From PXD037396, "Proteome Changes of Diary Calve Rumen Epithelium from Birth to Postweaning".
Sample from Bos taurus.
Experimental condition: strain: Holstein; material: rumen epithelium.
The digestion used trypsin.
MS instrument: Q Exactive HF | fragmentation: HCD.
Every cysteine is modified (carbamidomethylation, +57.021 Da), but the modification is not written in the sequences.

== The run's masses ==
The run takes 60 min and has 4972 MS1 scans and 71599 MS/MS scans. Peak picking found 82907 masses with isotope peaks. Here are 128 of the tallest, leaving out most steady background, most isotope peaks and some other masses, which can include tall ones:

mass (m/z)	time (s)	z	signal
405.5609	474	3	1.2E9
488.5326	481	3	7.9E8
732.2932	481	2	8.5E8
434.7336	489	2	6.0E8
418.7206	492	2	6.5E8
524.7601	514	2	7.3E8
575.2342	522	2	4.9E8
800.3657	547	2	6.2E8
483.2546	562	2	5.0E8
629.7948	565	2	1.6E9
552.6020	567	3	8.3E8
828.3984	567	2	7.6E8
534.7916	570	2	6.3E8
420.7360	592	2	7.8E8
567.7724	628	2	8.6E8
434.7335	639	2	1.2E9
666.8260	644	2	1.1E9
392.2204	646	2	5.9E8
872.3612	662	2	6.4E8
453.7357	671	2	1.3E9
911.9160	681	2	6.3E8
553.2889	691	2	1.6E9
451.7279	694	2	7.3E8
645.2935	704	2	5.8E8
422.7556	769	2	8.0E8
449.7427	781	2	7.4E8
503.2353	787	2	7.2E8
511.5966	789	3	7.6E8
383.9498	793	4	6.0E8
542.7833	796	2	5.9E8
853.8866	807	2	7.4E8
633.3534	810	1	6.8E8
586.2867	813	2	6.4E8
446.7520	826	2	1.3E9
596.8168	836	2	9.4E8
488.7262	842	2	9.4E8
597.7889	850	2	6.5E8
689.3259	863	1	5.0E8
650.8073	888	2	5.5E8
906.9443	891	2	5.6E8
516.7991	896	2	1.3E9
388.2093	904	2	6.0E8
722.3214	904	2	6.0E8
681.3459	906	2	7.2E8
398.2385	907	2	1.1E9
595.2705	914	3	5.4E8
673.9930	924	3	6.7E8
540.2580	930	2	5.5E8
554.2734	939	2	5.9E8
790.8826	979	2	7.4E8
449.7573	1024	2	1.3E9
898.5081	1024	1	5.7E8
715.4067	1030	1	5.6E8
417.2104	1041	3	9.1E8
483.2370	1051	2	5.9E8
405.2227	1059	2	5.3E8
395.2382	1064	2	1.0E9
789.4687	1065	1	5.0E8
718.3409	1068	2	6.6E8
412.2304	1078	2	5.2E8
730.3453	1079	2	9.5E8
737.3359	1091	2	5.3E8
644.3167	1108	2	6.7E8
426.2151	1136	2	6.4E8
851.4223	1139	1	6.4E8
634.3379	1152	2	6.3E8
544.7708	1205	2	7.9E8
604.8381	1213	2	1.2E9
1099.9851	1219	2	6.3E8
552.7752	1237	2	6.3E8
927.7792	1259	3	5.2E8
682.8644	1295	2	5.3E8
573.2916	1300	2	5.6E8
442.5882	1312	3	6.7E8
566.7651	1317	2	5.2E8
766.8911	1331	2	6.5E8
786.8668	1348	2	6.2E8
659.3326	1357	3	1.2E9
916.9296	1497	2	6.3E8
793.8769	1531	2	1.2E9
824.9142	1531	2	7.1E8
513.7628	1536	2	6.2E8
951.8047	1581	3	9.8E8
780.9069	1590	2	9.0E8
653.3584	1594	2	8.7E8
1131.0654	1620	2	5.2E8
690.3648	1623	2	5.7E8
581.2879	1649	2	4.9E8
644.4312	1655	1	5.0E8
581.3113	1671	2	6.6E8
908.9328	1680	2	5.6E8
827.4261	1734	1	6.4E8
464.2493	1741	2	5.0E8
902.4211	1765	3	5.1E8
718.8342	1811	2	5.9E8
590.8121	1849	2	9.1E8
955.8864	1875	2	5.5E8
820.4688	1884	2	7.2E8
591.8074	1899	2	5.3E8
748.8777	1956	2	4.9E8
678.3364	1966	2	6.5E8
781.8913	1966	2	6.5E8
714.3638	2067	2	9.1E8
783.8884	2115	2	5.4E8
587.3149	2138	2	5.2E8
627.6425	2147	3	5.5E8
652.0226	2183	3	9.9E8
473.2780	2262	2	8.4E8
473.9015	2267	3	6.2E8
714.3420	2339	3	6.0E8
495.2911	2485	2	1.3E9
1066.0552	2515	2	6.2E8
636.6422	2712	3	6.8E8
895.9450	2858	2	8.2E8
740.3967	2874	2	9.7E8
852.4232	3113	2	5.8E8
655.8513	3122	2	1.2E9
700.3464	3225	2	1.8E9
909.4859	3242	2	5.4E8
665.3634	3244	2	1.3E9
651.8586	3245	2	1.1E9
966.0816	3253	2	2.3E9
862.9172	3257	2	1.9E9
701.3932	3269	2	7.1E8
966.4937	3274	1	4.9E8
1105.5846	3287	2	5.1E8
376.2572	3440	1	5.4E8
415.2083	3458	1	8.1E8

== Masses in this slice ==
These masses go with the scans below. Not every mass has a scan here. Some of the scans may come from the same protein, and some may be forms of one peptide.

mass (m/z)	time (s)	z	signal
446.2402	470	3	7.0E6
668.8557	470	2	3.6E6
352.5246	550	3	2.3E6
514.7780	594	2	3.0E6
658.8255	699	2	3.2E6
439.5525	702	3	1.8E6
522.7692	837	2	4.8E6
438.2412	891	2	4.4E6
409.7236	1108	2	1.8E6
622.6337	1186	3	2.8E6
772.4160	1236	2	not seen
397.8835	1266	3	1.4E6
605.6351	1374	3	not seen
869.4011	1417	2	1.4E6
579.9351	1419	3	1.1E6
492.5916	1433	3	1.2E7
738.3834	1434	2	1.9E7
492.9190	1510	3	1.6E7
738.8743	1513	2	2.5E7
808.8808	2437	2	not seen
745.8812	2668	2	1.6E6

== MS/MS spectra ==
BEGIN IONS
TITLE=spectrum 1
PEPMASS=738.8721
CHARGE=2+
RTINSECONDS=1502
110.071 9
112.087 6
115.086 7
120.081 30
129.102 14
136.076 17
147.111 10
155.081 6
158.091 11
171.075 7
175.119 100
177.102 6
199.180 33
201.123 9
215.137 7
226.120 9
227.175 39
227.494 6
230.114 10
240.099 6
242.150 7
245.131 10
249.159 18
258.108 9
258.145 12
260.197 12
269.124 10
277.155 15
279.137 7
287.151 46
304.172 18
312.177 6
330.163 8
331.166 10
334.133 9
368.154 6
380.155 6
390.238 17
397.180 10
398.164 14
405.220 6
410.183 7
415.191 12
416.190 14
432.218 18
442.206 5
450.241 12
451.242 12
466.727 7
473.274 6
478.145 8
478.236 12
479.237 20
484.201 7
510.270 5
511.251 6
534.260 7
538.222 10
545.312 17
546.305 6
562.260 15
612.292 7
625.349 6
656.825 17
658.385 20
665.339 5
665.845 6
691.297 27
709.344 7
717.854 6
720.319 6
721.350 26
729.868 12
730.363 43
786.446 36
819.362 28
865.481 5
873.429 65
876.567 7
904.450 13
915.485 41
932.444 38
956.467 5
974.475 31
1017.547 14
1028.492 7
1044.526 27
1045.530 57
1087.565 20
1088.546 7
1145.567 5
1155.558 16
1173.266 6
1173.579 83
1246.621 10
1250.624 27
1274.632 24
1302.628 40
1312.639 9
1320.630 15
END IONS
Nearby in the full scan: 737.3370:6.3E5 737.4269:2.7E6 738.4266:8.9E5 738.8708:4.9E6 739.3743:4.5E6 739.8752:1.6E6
Candidate: FREEEQLLQER
Chance of being right: 0.99
Labelled peaks:
175.12  y1
432.22  y3
658.39  y5
786.45  y6
915.49  y7
1044.53  y8
665.34  y10^2+
304.17  b2
562.26  b4
691.30  b5
819.36  b6
410.18  b6^2+
932.44  b7
466.73  b7^2+
1045.53  b8
1173.58  b9
1302.63  b10
158.09  y1-NH3
415.19  y3-NH3
1312.64  y10-NH3
656.83  y10-NH3^2+
287.15  b2-NH3
416.19  b3-NH3
1028.49  b8-NH3
1155.56  b9-H2O
405.22  a3
904.45  a7
1274.63  a10
729.87  parent-H2O^2+
730.36  parent-NH3^2+
199.18  internal LL-CO
227.18  internal LL
230.11  internal EQ-CO
240.10  internal EQ-H2O
242.15  internal QL
258.11  internal EQ
112.09  imm(R-NH3)
120.08  imm(F)
665.85  y10^2+ 13C

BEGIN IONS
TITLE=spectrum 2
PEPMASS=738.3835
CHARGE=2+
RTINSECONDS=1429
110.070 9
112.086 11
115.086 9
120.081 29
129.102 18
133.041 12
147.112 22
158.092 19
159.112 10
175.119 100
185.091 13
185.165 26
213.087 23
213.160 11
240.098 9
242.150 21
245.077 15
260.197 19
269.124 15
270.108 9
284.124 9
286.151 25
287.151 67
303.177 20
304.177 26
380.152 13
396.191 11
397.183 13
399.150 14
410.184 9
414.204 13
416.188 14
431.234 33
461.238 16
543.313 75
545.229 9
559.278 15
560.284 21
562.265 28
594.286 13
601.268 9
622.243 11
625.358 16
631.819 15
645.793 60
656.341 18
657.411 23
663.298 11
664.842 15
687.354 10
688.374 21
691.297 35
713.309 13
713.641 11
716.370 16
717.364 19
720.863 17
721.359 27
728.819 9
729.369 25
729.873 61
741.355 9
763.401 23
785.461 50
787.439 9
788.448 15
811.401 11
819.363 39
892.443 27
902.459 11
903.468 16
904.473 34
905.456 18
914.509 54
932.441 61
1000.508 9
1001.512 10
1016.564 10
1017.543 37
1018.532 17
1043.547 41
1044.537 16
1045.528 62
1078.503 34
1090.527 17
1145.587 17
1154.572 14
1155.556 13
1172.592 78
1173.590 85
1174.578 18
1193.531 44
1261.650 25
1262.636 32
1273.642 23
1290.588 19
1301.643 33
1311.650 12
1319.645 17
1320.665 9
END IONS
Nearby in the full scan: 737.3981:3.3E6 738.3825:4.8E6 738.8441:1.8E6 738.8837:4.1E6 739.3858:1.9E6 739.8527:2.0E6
Candidate: FREEEQLLQQR
Chance of being right: 0.99
Labelled peaks:
175.12  y1
303.18  y2
431.23  y3
657.41  y5
785.46  y6
914.51  y7
1043.55  y8
1172.59  y9
664.84  y10^2+
304.18  b2
562.27  b4
691.30  b5
819.36  b6
410.18  b6^2+
932.44  b7
1045.53  b8
1173.59  b9
1301.64  b10
158.09  y1-NH3
286.15  y2-NH3
414.20  y3-NH3
1154.57  y9-H2O
1155.56  y9-NH3
1311.65  y10-NH3
656.34  y10-NH3^2+
287.15  b2-NH3
416.19  b3-NH3
545.23  b4-NH3
1145.59  a9
729.37  parent-H2O^2+
729.87  parent-NH3^2+
242.15  internal QL
112.09  imm(R-NH3)
120.08  imm(F)
Probable second peptide in the scan: VSPDGEEGYPGELK [z=2] - y1 147.11, y2 260.20, y5 543.31, y7 763.40, y8 892.44, y10 1078.50, y11 1193.53, y12 1290.59

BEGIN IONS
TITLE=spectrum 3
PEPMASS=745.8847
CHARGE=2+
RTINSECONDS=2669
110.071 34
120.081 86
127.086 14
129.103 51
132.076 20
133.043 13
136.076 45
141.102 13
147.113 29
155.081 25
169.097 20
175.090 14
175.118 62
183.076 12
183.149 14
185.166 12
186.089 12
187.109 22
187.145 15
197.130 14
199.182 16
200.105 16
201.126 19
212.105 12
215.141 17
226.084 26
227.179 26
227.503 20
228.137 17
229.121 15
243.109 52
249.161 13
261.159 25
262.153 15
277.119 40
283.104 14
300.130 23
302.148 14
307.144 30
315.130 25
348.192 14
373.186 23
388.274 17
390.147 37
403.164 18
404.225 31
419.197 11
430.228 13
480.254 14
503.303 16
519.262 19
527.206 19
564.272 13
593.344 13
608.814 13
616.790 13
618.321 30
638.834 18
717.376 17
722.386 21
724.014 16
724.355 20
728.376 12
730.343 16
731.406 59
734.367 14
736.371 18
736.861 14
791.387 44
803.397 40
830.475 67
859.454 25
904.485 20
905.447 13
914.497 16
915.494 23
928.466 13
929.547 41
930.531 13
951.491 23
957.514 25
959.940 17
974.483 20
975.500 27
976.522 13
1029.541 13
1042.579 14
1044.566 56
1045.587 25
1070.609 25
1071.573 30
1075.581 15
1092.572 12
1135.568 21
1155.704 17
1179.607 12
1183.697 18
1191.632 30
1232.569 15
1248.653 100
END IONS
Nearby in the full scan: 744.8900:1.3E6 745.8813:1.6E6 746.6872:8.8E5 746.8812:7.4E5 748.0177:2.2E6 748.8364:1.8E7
Candidate: NQGFDVVLVDTAGR
Chance of being right: 0.99
Labelled peaks:
175.12  y1
404.23  y4
618.32  y6
731.41  y7
830.48  y8
929.55  y9
1044.57  y10
1191.63  y11
1248.65  y12
243.11  b2
300.13  b3
226.08  b2-NH3
283.10  b3-NH3
120.08  imm(F)

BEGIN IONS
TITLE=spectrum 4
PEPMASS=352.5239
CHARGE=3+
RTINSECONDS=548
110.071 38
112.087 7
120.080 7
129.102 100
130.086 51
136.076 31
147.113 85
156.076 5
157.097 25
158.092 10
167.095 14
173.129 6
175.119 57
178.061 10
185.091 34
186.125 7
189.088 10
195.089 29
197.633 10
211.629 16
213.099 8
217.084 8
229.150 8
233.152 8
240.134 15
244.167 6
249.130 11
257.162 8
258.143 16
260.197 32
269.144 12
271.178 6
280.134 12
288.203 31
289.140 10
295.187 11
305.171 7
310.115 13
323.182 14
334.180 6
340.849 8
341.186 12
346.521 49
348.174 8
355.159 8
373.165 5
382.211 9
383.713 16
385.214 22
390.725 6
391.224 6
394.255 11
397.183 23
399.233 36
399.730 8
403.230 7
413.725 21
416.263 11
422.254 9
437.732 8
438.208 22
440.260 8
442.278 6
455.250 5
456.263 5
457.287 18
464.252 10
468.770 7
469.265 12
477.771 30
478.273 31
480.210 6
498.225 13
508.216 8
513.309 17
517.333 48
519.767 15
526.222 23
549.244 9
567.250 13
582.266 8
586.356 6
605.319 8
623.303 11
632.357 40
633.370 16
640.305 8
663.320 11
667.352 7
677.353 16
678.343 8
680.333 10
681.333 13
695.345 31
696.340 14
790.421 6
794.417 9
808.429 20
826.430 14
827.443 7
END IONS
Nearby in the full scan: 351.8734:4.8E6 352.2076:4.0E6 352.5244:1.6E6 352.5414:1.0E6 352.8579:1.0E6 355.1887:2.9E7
Candidate: QEREPQLR
Chance of being right: 0.99
Labelled peaks:
175.12  y1
288.20  y2
416.26  y3
513.31  y4
257.16  y4^2+
399.73  y6^2+
464.25  y7^2+
640.31  b5
158.09  y1-NH3
271.18  y2-NH3
399.23  y3-NH3
390.73  y6-H2O^2+
391.22  y6-NH3^2+
455.25  y7-H2O^2+
397.18  b3-NH3
526.22  b4-NH3
346.52  parent-H2O^3+
112.09  imm(R-NH3)

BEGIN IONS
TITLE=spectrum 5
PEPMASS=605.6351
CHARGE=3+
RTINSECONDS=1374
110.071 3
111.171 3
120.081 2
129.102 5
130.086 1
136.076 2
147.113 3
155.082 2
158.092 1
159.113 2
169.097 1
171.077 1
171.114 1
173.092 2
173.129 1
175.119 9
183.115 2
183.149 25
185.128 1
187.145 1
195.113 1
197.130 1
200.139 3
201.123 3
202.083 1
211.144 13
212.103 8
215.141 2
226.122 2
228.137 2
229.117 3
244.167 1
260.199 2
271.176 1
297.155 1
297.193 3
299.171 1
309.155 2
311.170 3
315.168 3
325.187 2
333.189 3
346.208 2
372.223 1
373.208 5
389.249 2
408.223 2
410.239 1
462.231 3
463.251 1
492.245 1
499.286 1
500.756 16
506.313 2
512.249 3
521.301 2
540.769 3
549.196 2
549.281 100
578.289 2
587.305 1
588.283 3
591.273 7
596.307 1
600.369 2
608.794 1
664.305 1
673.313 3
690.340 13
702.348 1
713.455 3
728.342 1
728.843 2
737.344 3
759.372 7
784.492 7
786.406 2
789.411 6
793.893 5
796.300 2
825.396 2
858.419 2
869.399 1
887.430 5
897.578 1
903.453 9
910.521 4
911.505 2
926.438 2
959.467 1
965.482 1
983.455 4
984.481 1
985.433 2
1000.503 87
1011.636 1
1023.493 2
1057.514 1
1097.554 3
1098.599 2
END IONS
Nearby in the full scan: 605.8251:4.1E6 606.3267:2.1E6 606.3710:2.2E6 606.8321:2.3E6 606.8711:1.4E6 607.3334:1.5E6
Candidate: VELQEEEQLQREER
Chance of being right: 0.90
Labelled peaks:
175.12  y1
608.79  y9^2+
673.31  y10^2+
737.34  y11^2+
793.89  y12^2+
858.42  y13^2+
229.12  b2
728.34  b6
985.43  b8
158.09  y1-NH3
664.31  y10-H2O^2+
728.84  y11-NH3^2+
201.12  a2
Probable second peptide in the scan: LPPNVVEESAR [z=2] - b2 211.14, y3 333.19, y4 462.23, y5 591.27, y6 690.34, y7 789.41, y8 903.45, b9 965.48, y9 1000.50, y10 1097.55

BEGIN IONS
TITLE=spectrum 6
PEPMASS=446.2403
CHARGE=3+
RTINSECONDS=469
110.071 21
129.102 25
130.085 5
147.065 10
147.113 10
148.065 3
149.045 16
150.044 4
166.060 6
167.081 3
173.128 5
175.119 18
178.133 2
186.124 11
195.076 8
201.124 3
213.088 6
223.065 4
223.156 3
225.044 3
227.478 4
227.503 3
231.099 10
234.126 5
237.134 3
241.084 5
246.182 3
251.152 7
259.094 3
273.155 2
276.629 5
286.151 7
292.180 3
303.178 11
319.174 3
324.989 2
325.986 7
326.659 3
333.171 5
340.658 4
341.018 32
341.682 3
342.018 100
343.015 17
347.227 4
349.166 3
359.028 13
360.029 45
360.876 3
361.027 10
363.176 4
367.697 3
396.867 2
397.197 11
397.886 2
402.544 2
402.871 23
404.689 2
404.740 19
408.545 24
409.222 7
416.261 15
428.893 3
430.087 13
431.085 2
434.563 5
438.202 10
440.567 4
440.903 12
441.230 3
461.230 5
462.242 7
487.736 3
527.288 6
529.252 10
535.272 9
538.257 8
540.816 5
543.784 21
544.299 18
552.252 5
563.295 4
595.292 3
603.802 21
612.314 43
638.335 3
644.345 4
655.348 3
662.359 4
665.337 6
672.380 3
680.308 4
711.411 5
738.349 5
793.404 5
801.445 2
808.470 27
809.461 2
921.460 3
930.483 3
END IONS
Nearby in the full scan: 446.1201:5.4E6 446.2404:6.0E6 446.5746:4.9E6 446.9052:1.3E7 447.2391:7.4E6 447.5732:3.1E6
Candidate: LHREEQQLQR
Chance of being right: 0.99
Labelled peaks:
175.12  y1
303.18  y2
416.26  y3
672.38  y5
543.78  y8^2+
612.31  y9^2+
408.55  y9^3+
251.15  b2
665.34  b5
333.17  b5^2+
793.40  b6
397.20  b6^2+
921.46  b7
461.23  b7^2+
286.15  y2-NH3
527.29  y4-NH3
655.35  y5-NH3
535.27  y8-NH3^2+
603.80  y9-NH3^2+
223.16  a2
440.57  parent-NH3^3+
552.25  internal HREE
110.07  imm(H)

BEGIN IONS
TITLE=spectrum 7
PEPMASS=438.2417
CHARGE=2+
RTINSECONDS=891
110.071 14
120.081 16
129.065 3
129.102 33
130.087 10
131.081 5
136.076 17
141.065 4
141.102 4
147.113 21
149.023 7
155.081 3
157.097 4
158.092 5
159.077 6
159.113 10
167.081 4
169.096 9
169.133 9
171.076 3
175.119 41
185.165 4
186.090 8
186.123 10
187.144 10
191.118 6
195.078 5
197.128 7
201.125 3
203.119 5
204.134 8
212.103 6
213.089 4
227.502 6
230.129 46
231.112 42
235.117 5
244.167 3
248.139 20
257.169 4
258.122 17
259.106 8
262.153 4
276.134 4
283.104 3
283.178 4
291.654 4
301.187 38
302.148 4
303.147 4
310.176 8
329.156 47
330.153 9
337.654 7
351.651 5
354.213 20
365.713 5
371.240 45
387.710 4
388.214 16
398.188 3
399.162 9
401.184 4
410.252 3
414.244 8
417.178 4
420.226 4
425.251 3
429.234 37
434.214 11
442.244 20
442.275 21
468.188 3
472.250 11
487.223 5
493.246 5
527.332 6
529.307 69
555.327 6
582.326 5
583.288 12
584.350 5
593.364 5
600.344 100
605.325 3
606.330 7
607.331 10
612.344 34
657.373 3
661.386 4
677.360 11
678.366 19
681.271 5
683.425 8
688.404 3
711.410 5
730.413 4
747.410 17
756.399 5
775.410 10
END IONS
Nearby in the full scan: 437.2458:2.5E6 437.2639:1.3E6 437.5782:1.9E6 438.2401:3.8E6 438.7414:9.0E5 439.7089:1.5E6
Candidate: QFASAPVR
Chance of being right: 0.99
Labelled peaks:
175.12  y1
371.24  y3
442.28  y4
529.31  y5
600.34  y6
747.41  y7
276.13  b2
158.09  y1-NH3
354.21  y3-NH3
425.25  y4-NH3
582.33  y6-H2O
258.12  b2-H2O
259.11  b2-NH3
329.16  b3-H2O
417.18  b4-NH3
487.22  b5-H2O
248.14  a2
429.23  parent-H2O^2+
131.08  internal AS-CO
141.07  internal AS-H2O
141.10  internal AP-CO
159.08  internal AS
169.10  internal AP
169.13  internal PV-CO
197.13  internal PV
120.08  imm(F)

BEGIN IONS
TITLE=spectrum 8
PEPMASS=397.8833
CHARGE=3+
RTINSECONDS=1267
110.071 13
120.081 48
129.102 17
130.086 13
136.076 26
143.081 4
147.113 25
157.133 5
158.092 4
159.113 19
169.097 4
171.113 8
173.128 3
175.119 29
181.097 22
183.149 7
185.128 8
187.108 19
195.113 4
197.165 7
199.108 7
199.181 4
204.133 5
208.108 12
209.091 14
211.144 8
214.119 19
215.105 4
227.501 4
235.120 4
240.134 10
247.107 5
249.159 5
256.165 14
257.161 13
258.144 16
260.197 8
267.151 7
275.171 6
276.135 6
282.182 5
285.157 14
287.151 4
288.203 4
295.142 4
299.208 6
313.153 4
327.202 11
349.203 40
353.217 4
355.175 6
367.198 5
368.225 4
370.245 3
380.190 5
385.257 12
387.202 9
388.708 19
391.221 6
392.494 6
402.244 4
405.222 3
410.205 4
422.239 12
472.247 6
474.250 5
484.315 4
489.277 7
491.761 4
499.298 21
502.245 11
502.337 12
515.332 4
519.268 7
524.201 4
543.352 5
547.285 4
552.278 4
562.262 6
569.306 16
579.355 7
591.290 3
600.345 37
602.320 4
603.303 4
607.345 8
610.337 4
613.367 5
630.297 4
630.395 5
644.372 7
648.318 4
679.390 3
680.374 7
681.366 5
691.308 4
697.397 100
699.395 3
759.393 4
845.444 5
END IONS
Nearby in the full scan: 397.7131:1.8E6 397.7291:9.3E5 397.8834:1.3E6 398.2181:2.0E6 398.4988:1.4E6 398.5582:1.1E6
Candidate: FREEEQLLK
Chance of being right: 0.90
Labelled peaks:
147.11  y1
260.20  y2
562.26  b4
691.31  b5
129.10  y1-H2O
130.09  y1-NH3
484.32  y4-NH3
287.15  b2-NH3
208.11  b3-H2O^2+
405.22  a3
120.08  imm(F)

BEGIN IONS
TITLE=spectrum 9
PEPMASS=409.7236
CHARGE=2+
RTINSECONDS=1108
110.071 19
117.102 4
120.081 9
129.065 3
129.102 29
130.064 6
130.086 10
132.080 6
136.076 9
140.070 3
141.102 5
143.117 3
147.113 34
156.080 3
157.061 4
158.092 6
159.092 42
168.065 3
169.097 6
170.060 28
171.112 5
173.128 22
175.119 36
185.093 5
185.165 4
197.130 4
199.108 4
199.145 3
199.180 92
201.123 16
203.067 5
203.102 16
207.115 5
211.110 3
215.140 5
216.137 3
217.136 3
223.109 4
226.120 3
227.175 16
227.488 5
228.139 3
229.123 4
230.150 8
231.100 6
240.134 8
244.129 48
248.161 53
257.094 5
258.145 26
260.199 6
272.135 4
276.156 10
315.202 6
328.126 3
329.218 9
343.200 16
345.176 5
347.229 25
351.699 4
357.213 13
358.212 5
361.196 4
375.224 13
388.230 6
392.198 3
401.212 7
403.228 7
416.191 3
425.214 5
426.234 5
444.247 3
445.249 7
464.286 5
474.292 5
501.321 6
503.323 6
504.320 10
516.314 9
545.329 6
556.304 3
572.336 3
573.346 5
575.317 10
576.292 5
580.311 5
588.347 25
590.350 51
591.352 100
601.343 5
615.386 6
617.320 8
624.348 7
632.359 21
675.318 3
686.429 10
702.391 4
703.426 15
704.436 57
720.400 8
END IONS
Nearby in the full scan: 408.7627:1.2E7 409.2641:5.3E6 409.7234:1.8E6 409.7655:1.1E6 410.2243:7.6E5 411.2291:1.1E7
Candidate: WSAVVEK
Chance of being right: 0.99
Labelled peaks:
147.11  y1
276.16  y2
375.22  y3
474.29  y4
545.33  y5
632.36  y6
129.10  y1-H2O
130.09  y1-NH3
258.15  y2-H2O
357.21  y3-H2O
401.21  parent-NH3^2+
159.09  imm(W)

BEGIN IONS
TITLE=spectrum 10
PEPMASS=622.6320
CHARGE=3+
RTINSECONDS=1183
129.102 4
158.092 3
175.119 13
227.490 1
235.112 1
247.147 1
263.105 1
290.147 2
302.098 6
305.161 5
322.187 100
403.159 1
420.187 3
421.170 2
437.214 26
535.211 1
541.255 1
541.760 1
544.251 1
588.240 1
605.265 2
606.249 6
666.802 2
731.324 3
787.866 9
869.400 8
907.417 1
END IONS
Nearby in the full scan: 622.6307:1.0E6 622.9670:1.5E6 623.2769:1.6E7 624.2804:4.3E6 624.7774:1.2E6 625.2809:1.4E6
Candidate: KYLEEEELQREEDR
Chance of being right: 0.90
Labelled peaks:
175.12  y1
290.15  y2
666.80  y10^2+
731.32  y11^2+
787.87  y12^2+
869.40  y13^2+
158.09  y1-NH3

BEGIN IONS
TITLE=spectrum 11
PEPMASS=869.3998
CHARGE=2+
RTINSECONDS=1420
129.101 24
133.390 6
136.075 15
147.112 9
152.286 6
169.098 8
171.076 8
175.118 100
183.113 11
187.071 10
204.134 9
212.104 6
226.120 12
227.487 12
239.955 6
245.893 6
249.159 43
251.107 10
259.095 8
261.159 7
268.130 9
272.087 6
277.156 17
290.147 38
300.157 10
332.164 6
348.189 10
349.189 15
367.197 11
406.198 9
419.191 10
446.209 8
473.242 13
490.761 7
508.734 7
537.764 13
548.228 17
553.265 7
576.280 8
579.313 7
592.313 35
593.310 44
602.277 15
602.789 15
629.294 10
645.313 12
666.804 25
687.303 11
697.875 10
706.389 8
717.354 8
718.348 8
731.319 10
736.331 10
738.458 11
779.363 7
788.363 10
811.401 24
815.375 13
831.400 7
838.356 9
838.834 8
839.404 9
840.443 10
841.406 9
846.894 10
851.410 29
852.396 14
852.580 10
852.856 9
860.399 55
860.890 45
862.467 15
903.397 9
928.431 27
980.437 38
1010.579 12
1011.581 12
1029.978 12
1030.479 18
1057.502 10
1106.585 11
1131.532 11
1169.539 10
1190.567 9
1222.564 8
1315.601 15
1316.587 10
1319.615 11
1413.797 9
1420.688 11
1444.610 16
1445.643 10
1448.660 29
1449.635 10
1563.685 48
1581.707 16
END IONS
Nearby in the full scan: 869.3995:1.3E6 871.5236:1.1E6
Relative to scan 10, this peptide measures about 128.09 Da lighter. Recurring here: that scan's y1, y2, y10^2+ and y11^2+.
Candidate: YLEEEELQREEDR
Chance of being right: 0.99
Labelled peaks:
175.12  y1
290.15  y2
419.19  y3
548.23  y4
473.24  y7^2+
537.76  y8^2+
602.28  y9^2+
666.80  y10^2+
731.32  y11^2+
277.16  b2
406.20  b3
1190.57  b9
1319.62  b10
1448.66  b11
1563.69  b12
687.30  y5-NH3
815.38  y6-NH3
1057.50  y8-NH3
1444.61  y11-NH3
779.36  y12-NH3^2+
249.16  a2
860.40  parent-H2O^2+
860.89  parent-NH3^2+
259.10  internal EE
136.08  imm(Y)

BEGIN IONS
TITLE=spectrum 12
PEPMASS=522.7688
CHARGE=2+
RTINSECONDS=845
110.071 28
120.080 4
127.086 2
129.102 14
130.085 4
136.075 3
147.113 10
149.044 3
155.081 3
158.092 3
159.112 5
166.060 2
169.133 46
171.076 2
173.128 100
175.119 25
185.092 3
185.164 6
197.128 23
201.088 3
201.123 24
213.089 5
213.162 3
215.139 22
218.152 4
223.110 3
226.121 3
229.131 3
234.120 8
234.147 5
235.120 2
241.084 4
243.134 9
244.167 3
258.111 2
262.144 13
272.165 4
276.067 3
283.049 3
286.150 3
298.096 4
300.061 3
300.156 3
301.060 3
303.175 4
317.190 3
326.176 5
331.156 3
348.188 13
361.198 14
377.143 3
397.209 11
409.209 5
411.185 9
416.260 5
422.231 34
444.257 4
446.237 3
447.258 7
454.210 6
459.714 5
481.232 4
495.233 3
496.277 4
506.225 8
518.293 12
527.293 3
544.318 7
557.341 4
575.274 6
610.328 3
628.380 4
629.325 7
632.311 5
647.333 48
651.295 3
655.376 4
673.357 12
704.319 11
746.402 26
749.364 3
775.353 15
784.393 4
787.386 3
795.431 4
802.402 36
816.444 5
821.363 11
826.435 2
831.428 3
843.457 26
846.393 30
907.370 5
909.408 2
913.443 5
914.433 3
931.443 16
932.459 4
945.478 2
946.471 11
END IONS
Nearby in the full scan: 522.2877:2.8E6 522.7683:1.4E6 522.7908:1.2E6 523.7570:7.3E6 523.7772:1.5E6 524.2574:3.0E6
Candidate: LEEEQLQR
Chance of being right: 0.99
Labelled peaks:
175.12  y1
303.18  y2
416.26  y3
544.32  y4
673.36  y5
802.40  y6
931.44  y7
243.13  b2
158.09  y1-NH3
286.15  y2-NH3
527.29  y4-NH3
784.39  y6-H2O
913.44  y7-H2O
215.14  a2
Probable second peptide in the scan: TVPVEAVNSK [z=2] - y1 147.11, b2 201.12, y3 348.19, y5 518.29, y6 647.33, y7 746.40, y8 843.46

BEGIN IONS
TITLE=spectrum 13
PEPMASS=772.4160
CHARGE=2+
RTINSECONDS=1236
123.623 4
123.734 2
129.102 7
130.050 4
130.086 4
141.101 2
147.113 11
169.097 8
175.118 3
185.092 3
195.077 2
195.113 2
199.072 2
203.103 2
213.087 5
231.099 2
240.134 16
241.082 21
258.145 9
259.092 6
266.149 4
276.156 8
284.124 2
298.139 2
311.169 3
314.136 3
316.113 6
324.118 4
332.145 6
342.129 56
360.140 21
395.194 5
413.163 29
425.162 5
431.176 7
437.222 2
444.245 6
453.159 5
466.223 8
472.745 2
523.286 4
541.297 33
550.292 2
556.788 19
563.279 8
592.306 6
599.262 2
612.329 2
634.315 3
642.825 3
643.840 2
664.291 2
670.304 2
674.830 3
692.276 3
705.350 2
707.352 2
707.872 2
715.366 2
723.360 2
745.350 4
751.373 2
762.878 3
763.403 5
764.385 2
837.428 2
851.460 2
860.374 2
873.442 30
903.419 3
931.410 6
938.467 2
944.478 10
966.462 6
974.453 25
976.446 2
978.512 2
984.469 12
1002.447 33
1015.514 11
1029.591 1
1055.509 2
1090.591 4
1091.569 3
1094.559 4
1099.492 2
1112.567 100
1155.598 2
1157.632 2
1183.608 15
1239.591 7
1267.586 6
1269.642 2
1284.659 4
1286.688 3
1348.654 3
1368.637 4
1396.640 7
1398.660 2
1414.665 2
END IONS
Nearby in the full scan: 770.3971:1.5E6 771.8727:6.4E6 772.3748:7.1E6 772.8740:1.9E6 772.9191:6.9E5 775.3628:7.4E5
Candidate: EKEQLLREELEK
Chance of being right: 0.90
Labelled peaks:
147.11  y1
276.16  y2
1029.59  y8
1157.63  y9
1286.69  y10
643.84  y10^2+
258.15  b2
1155.60  b9
129.10  y1-H2O
130.09  y1-NH3
240.13  b2-H2O
763.40  parent-H2O^2+

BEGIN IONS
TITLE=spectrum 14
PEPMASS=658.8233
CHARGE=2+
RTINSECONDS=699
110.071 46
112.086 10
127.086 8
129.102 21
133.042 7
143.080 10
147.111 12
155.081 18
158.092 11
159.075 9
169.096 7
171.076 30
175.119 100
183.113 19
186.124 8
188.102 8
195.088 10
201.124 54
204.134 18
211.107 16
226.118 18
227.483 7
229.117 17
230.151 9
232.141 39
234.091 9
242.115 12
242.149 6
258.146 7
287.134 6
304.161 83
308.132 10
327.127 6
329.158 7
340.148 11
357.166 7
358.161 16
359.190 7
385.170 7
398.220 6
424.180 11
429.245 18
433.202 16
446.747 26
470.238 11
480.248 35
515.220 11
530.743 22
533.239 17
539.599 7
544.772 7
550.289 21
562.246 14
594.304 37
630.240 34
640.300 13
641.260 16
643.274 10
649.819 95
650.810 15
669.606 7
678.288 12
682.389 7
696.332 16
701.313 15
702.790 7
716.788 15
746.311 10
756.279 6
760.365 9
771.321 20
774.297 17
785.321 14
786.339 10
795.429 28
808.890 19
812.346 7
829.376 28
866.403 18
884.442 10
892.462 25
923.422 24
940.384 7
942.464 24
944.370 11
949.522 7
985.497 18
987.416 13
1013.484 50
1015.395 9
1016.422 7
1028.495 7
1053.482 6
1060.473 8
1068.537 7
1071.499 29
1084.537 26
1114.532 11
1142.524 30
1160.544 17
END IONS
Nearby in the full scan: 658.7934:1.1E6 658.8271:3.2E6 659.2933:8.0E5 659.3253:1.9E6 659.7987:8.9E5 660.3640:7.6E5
Candidate: EVELQREEER
Chance of being right: 0.99
Labelled peaks:
175.12  y1
304.16  y2
433.20  y3
562.25  y4
480.25  y7^2+
544.77  y8^2+
594.30  y9^2+
229.12  b2
358.16  b3
884.44  b7
1013.48  b8
1142.52  b9
158.09  y1-NH3
287.13  y2-NH3
701.31  y5-NH3
829.38  y6-NH3
942.46  y7-NH3
1071.50  y8-NH3
211.11  b2-H2O
340.15  b3-H2O
201.12  a2
985.50  a8
1114.53  a9
649.82  parent-H2O^2+
242.15  internal LQ
112.09  imm(R-NH3)

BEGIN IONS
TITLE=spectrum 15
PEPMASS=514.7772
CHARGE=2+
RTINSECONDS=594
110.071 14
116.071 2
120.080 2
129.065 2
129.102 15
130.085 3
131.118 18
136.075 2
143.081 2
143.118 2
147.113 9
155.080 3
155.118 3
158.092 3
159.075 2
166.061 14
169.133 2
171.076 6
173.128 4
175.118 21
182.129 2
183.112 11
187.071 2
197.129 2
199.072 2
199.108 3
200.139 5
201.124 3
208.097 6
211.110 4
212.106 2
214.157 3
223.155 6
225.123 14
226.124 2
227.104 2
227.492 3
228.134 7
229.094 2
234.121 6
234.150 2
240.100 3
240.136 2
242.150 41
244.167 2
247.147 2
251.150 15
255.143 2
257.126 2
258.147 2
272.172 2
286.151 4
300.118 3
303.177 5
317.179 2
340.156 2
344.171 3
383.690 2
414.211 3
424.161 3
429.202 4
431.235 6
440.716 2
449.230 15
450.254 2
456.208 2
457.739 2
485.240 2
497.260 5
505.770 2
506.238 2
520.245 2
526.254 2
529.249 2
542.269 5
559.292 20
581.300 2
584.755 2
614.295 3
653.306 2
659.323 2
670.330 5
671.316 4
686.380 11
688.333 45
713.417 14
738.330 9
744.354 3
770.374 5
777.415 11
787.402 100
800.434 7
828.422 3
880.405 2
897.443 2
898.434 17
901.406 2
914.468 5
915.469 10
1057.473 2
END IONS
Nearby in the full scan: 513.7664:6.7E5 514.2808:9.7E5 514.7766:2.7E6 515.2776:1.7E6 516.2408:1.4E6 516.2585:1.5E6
Candidate: LQVEQQQR
Chance of being right: 0.99
Labelled peaks:
175.12  y1
303.18  y2
431.24  y3
559.29  y4
688.33  y5
787.40  y6
915.47  y7
242.15  b2
158.09  y1-NH3
286.15  y2-NH3
414.21  y3-NH3
542.27  y4-NH3
670.33  y5-H2O
671.32  y5-NH3
770.37  y6-NH3
897.44  y7-H2O
898.43  y7-NH3
449.23  y7-H2O^2+
225.12  b2-NH3
214.16  a2
505.77  parent-H2O^2+
200.14  internal QV-CO
228.13  internal QV

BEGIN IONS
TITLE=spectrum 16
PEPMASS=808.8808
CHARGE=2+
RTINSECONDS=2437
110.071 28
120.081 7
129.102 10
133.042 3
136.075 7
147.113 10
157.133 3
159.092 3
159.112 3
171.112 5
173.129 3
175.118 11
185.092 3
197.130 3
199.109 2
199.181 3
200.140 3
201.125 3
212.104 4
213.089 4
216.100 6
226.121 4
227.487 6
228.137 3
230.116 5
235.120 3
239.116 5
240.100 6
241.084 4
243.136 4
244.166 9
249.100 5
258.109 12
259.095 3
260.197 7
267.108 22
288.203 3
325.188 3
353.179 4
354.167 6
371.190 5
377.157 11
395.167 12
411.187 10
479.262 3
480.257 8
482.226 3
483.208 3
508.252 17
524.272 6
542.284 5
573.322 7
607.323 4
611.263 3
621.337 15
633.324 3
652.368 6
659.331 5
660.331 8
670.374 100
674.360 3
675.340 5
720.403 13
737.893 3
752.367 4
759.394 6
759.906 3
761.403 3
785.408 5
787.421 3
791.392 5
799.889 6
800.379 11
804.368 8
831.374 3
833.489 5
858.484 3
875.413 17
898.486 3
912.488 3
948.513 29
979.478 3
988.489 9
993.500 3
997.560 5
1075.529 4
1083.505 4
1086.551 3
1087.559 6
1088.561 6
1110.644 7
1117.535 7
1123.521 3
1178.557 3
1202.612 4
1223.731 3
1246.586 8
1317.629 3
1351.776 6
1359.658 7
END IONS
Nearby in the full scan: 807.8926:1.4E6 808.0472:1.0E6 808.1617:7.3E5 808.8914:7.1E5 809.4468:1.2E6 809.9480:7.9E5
Candidate: QELEELAEEEELR
Chance of being right: 0.99
Labelled peaks:
175.12  y1
288.20  y2
675.34  y5
804.37  y6
875.41  y7
988.49  y8
1117.54  y9
1246.59  y10
1359.66  y11
258.11  b2
371.19  b3
240.10  b2-H2O
241.08  b2-NH3
353.18  b3-H2O
354.17  b3-NH3
482.23  b4-H2O
483.21  b4-NH3
611.26  b5-H2O
230.12  a2
799.89  parent-H2O^2+
800.38  parent-NH3^2+
Probable second peptide in the scan: HEQILVLDPPTDLK [z=2] - y1 147.11, y2 260.20, b2 267.11, b3 395.17, b4 508.25, y5 573.32, b5 621.34, y6 670.37, b6 720.40, y7 785.41, b7 833.49, y8 898.49, b8 948.51, y9 997.56, y10 1110.64, y11 1223.73, y12 1351.78

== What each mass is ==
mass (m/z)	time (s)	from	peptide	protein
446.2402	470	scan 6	LHREEQQLQR	TCHH
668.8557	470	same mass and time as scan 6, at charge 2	LHREEQQLQR	TCHH
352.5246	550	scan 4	QEREPQLR	TCHH
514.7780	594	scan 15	LQVEQQQR	TCHH
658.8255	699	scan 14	EVELQREEER	TCHH
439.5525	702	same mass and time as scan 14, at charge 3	EVELQREEER	TCHH
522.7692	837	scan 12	LEEEQLQR	TCHH
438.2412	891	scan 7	QFASAPVR	TCHH
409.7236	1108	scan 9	WSAVVEK	MX1
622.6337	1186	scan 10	KYLEEEELQREEDR	TCHH
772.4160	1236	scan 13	EKEQLLREELEK	TCHH
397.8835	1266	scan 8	FREEEQLLK	TCHH
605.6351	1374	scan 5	VELQEEEQLQREER	TCHH
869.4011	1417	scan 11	YLEEEELQREEDR	TCHH
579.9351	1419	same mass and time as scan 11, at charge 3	YLEEEELQREEDR	TCHH
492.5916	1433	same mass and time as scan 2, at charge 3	FREEEQLLQQR	TCHH
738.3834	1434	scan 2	FREEEQLLQQR	TCHH
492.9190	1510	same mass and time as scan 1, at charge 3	FREEEQLLQER	TCHH
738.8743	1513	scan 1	FREEEQLLQER	TCHH
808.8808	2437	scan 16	QELEELAEEEELR	TCHH
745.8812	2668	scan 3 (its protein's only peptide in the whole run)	NQGFDVVLVDTAGR	SRPRA (rests on one peptide)

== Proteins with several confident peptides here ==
- Scans 1, 2, 4, 5, 6, 7, 8, 10, 11, 12, 13, 14, 15 and 16: 14 peptides of Trichohyalin (TCHH, A0A3Q1LZM5). These scans cover residues 135-147, 201-208, 337-344, 357-366, 400-413, 440-451, 523-536, 597-606, 726-734, 851-861, 926-933, 1008-1018 and 1390-1397 of its 1414 residues.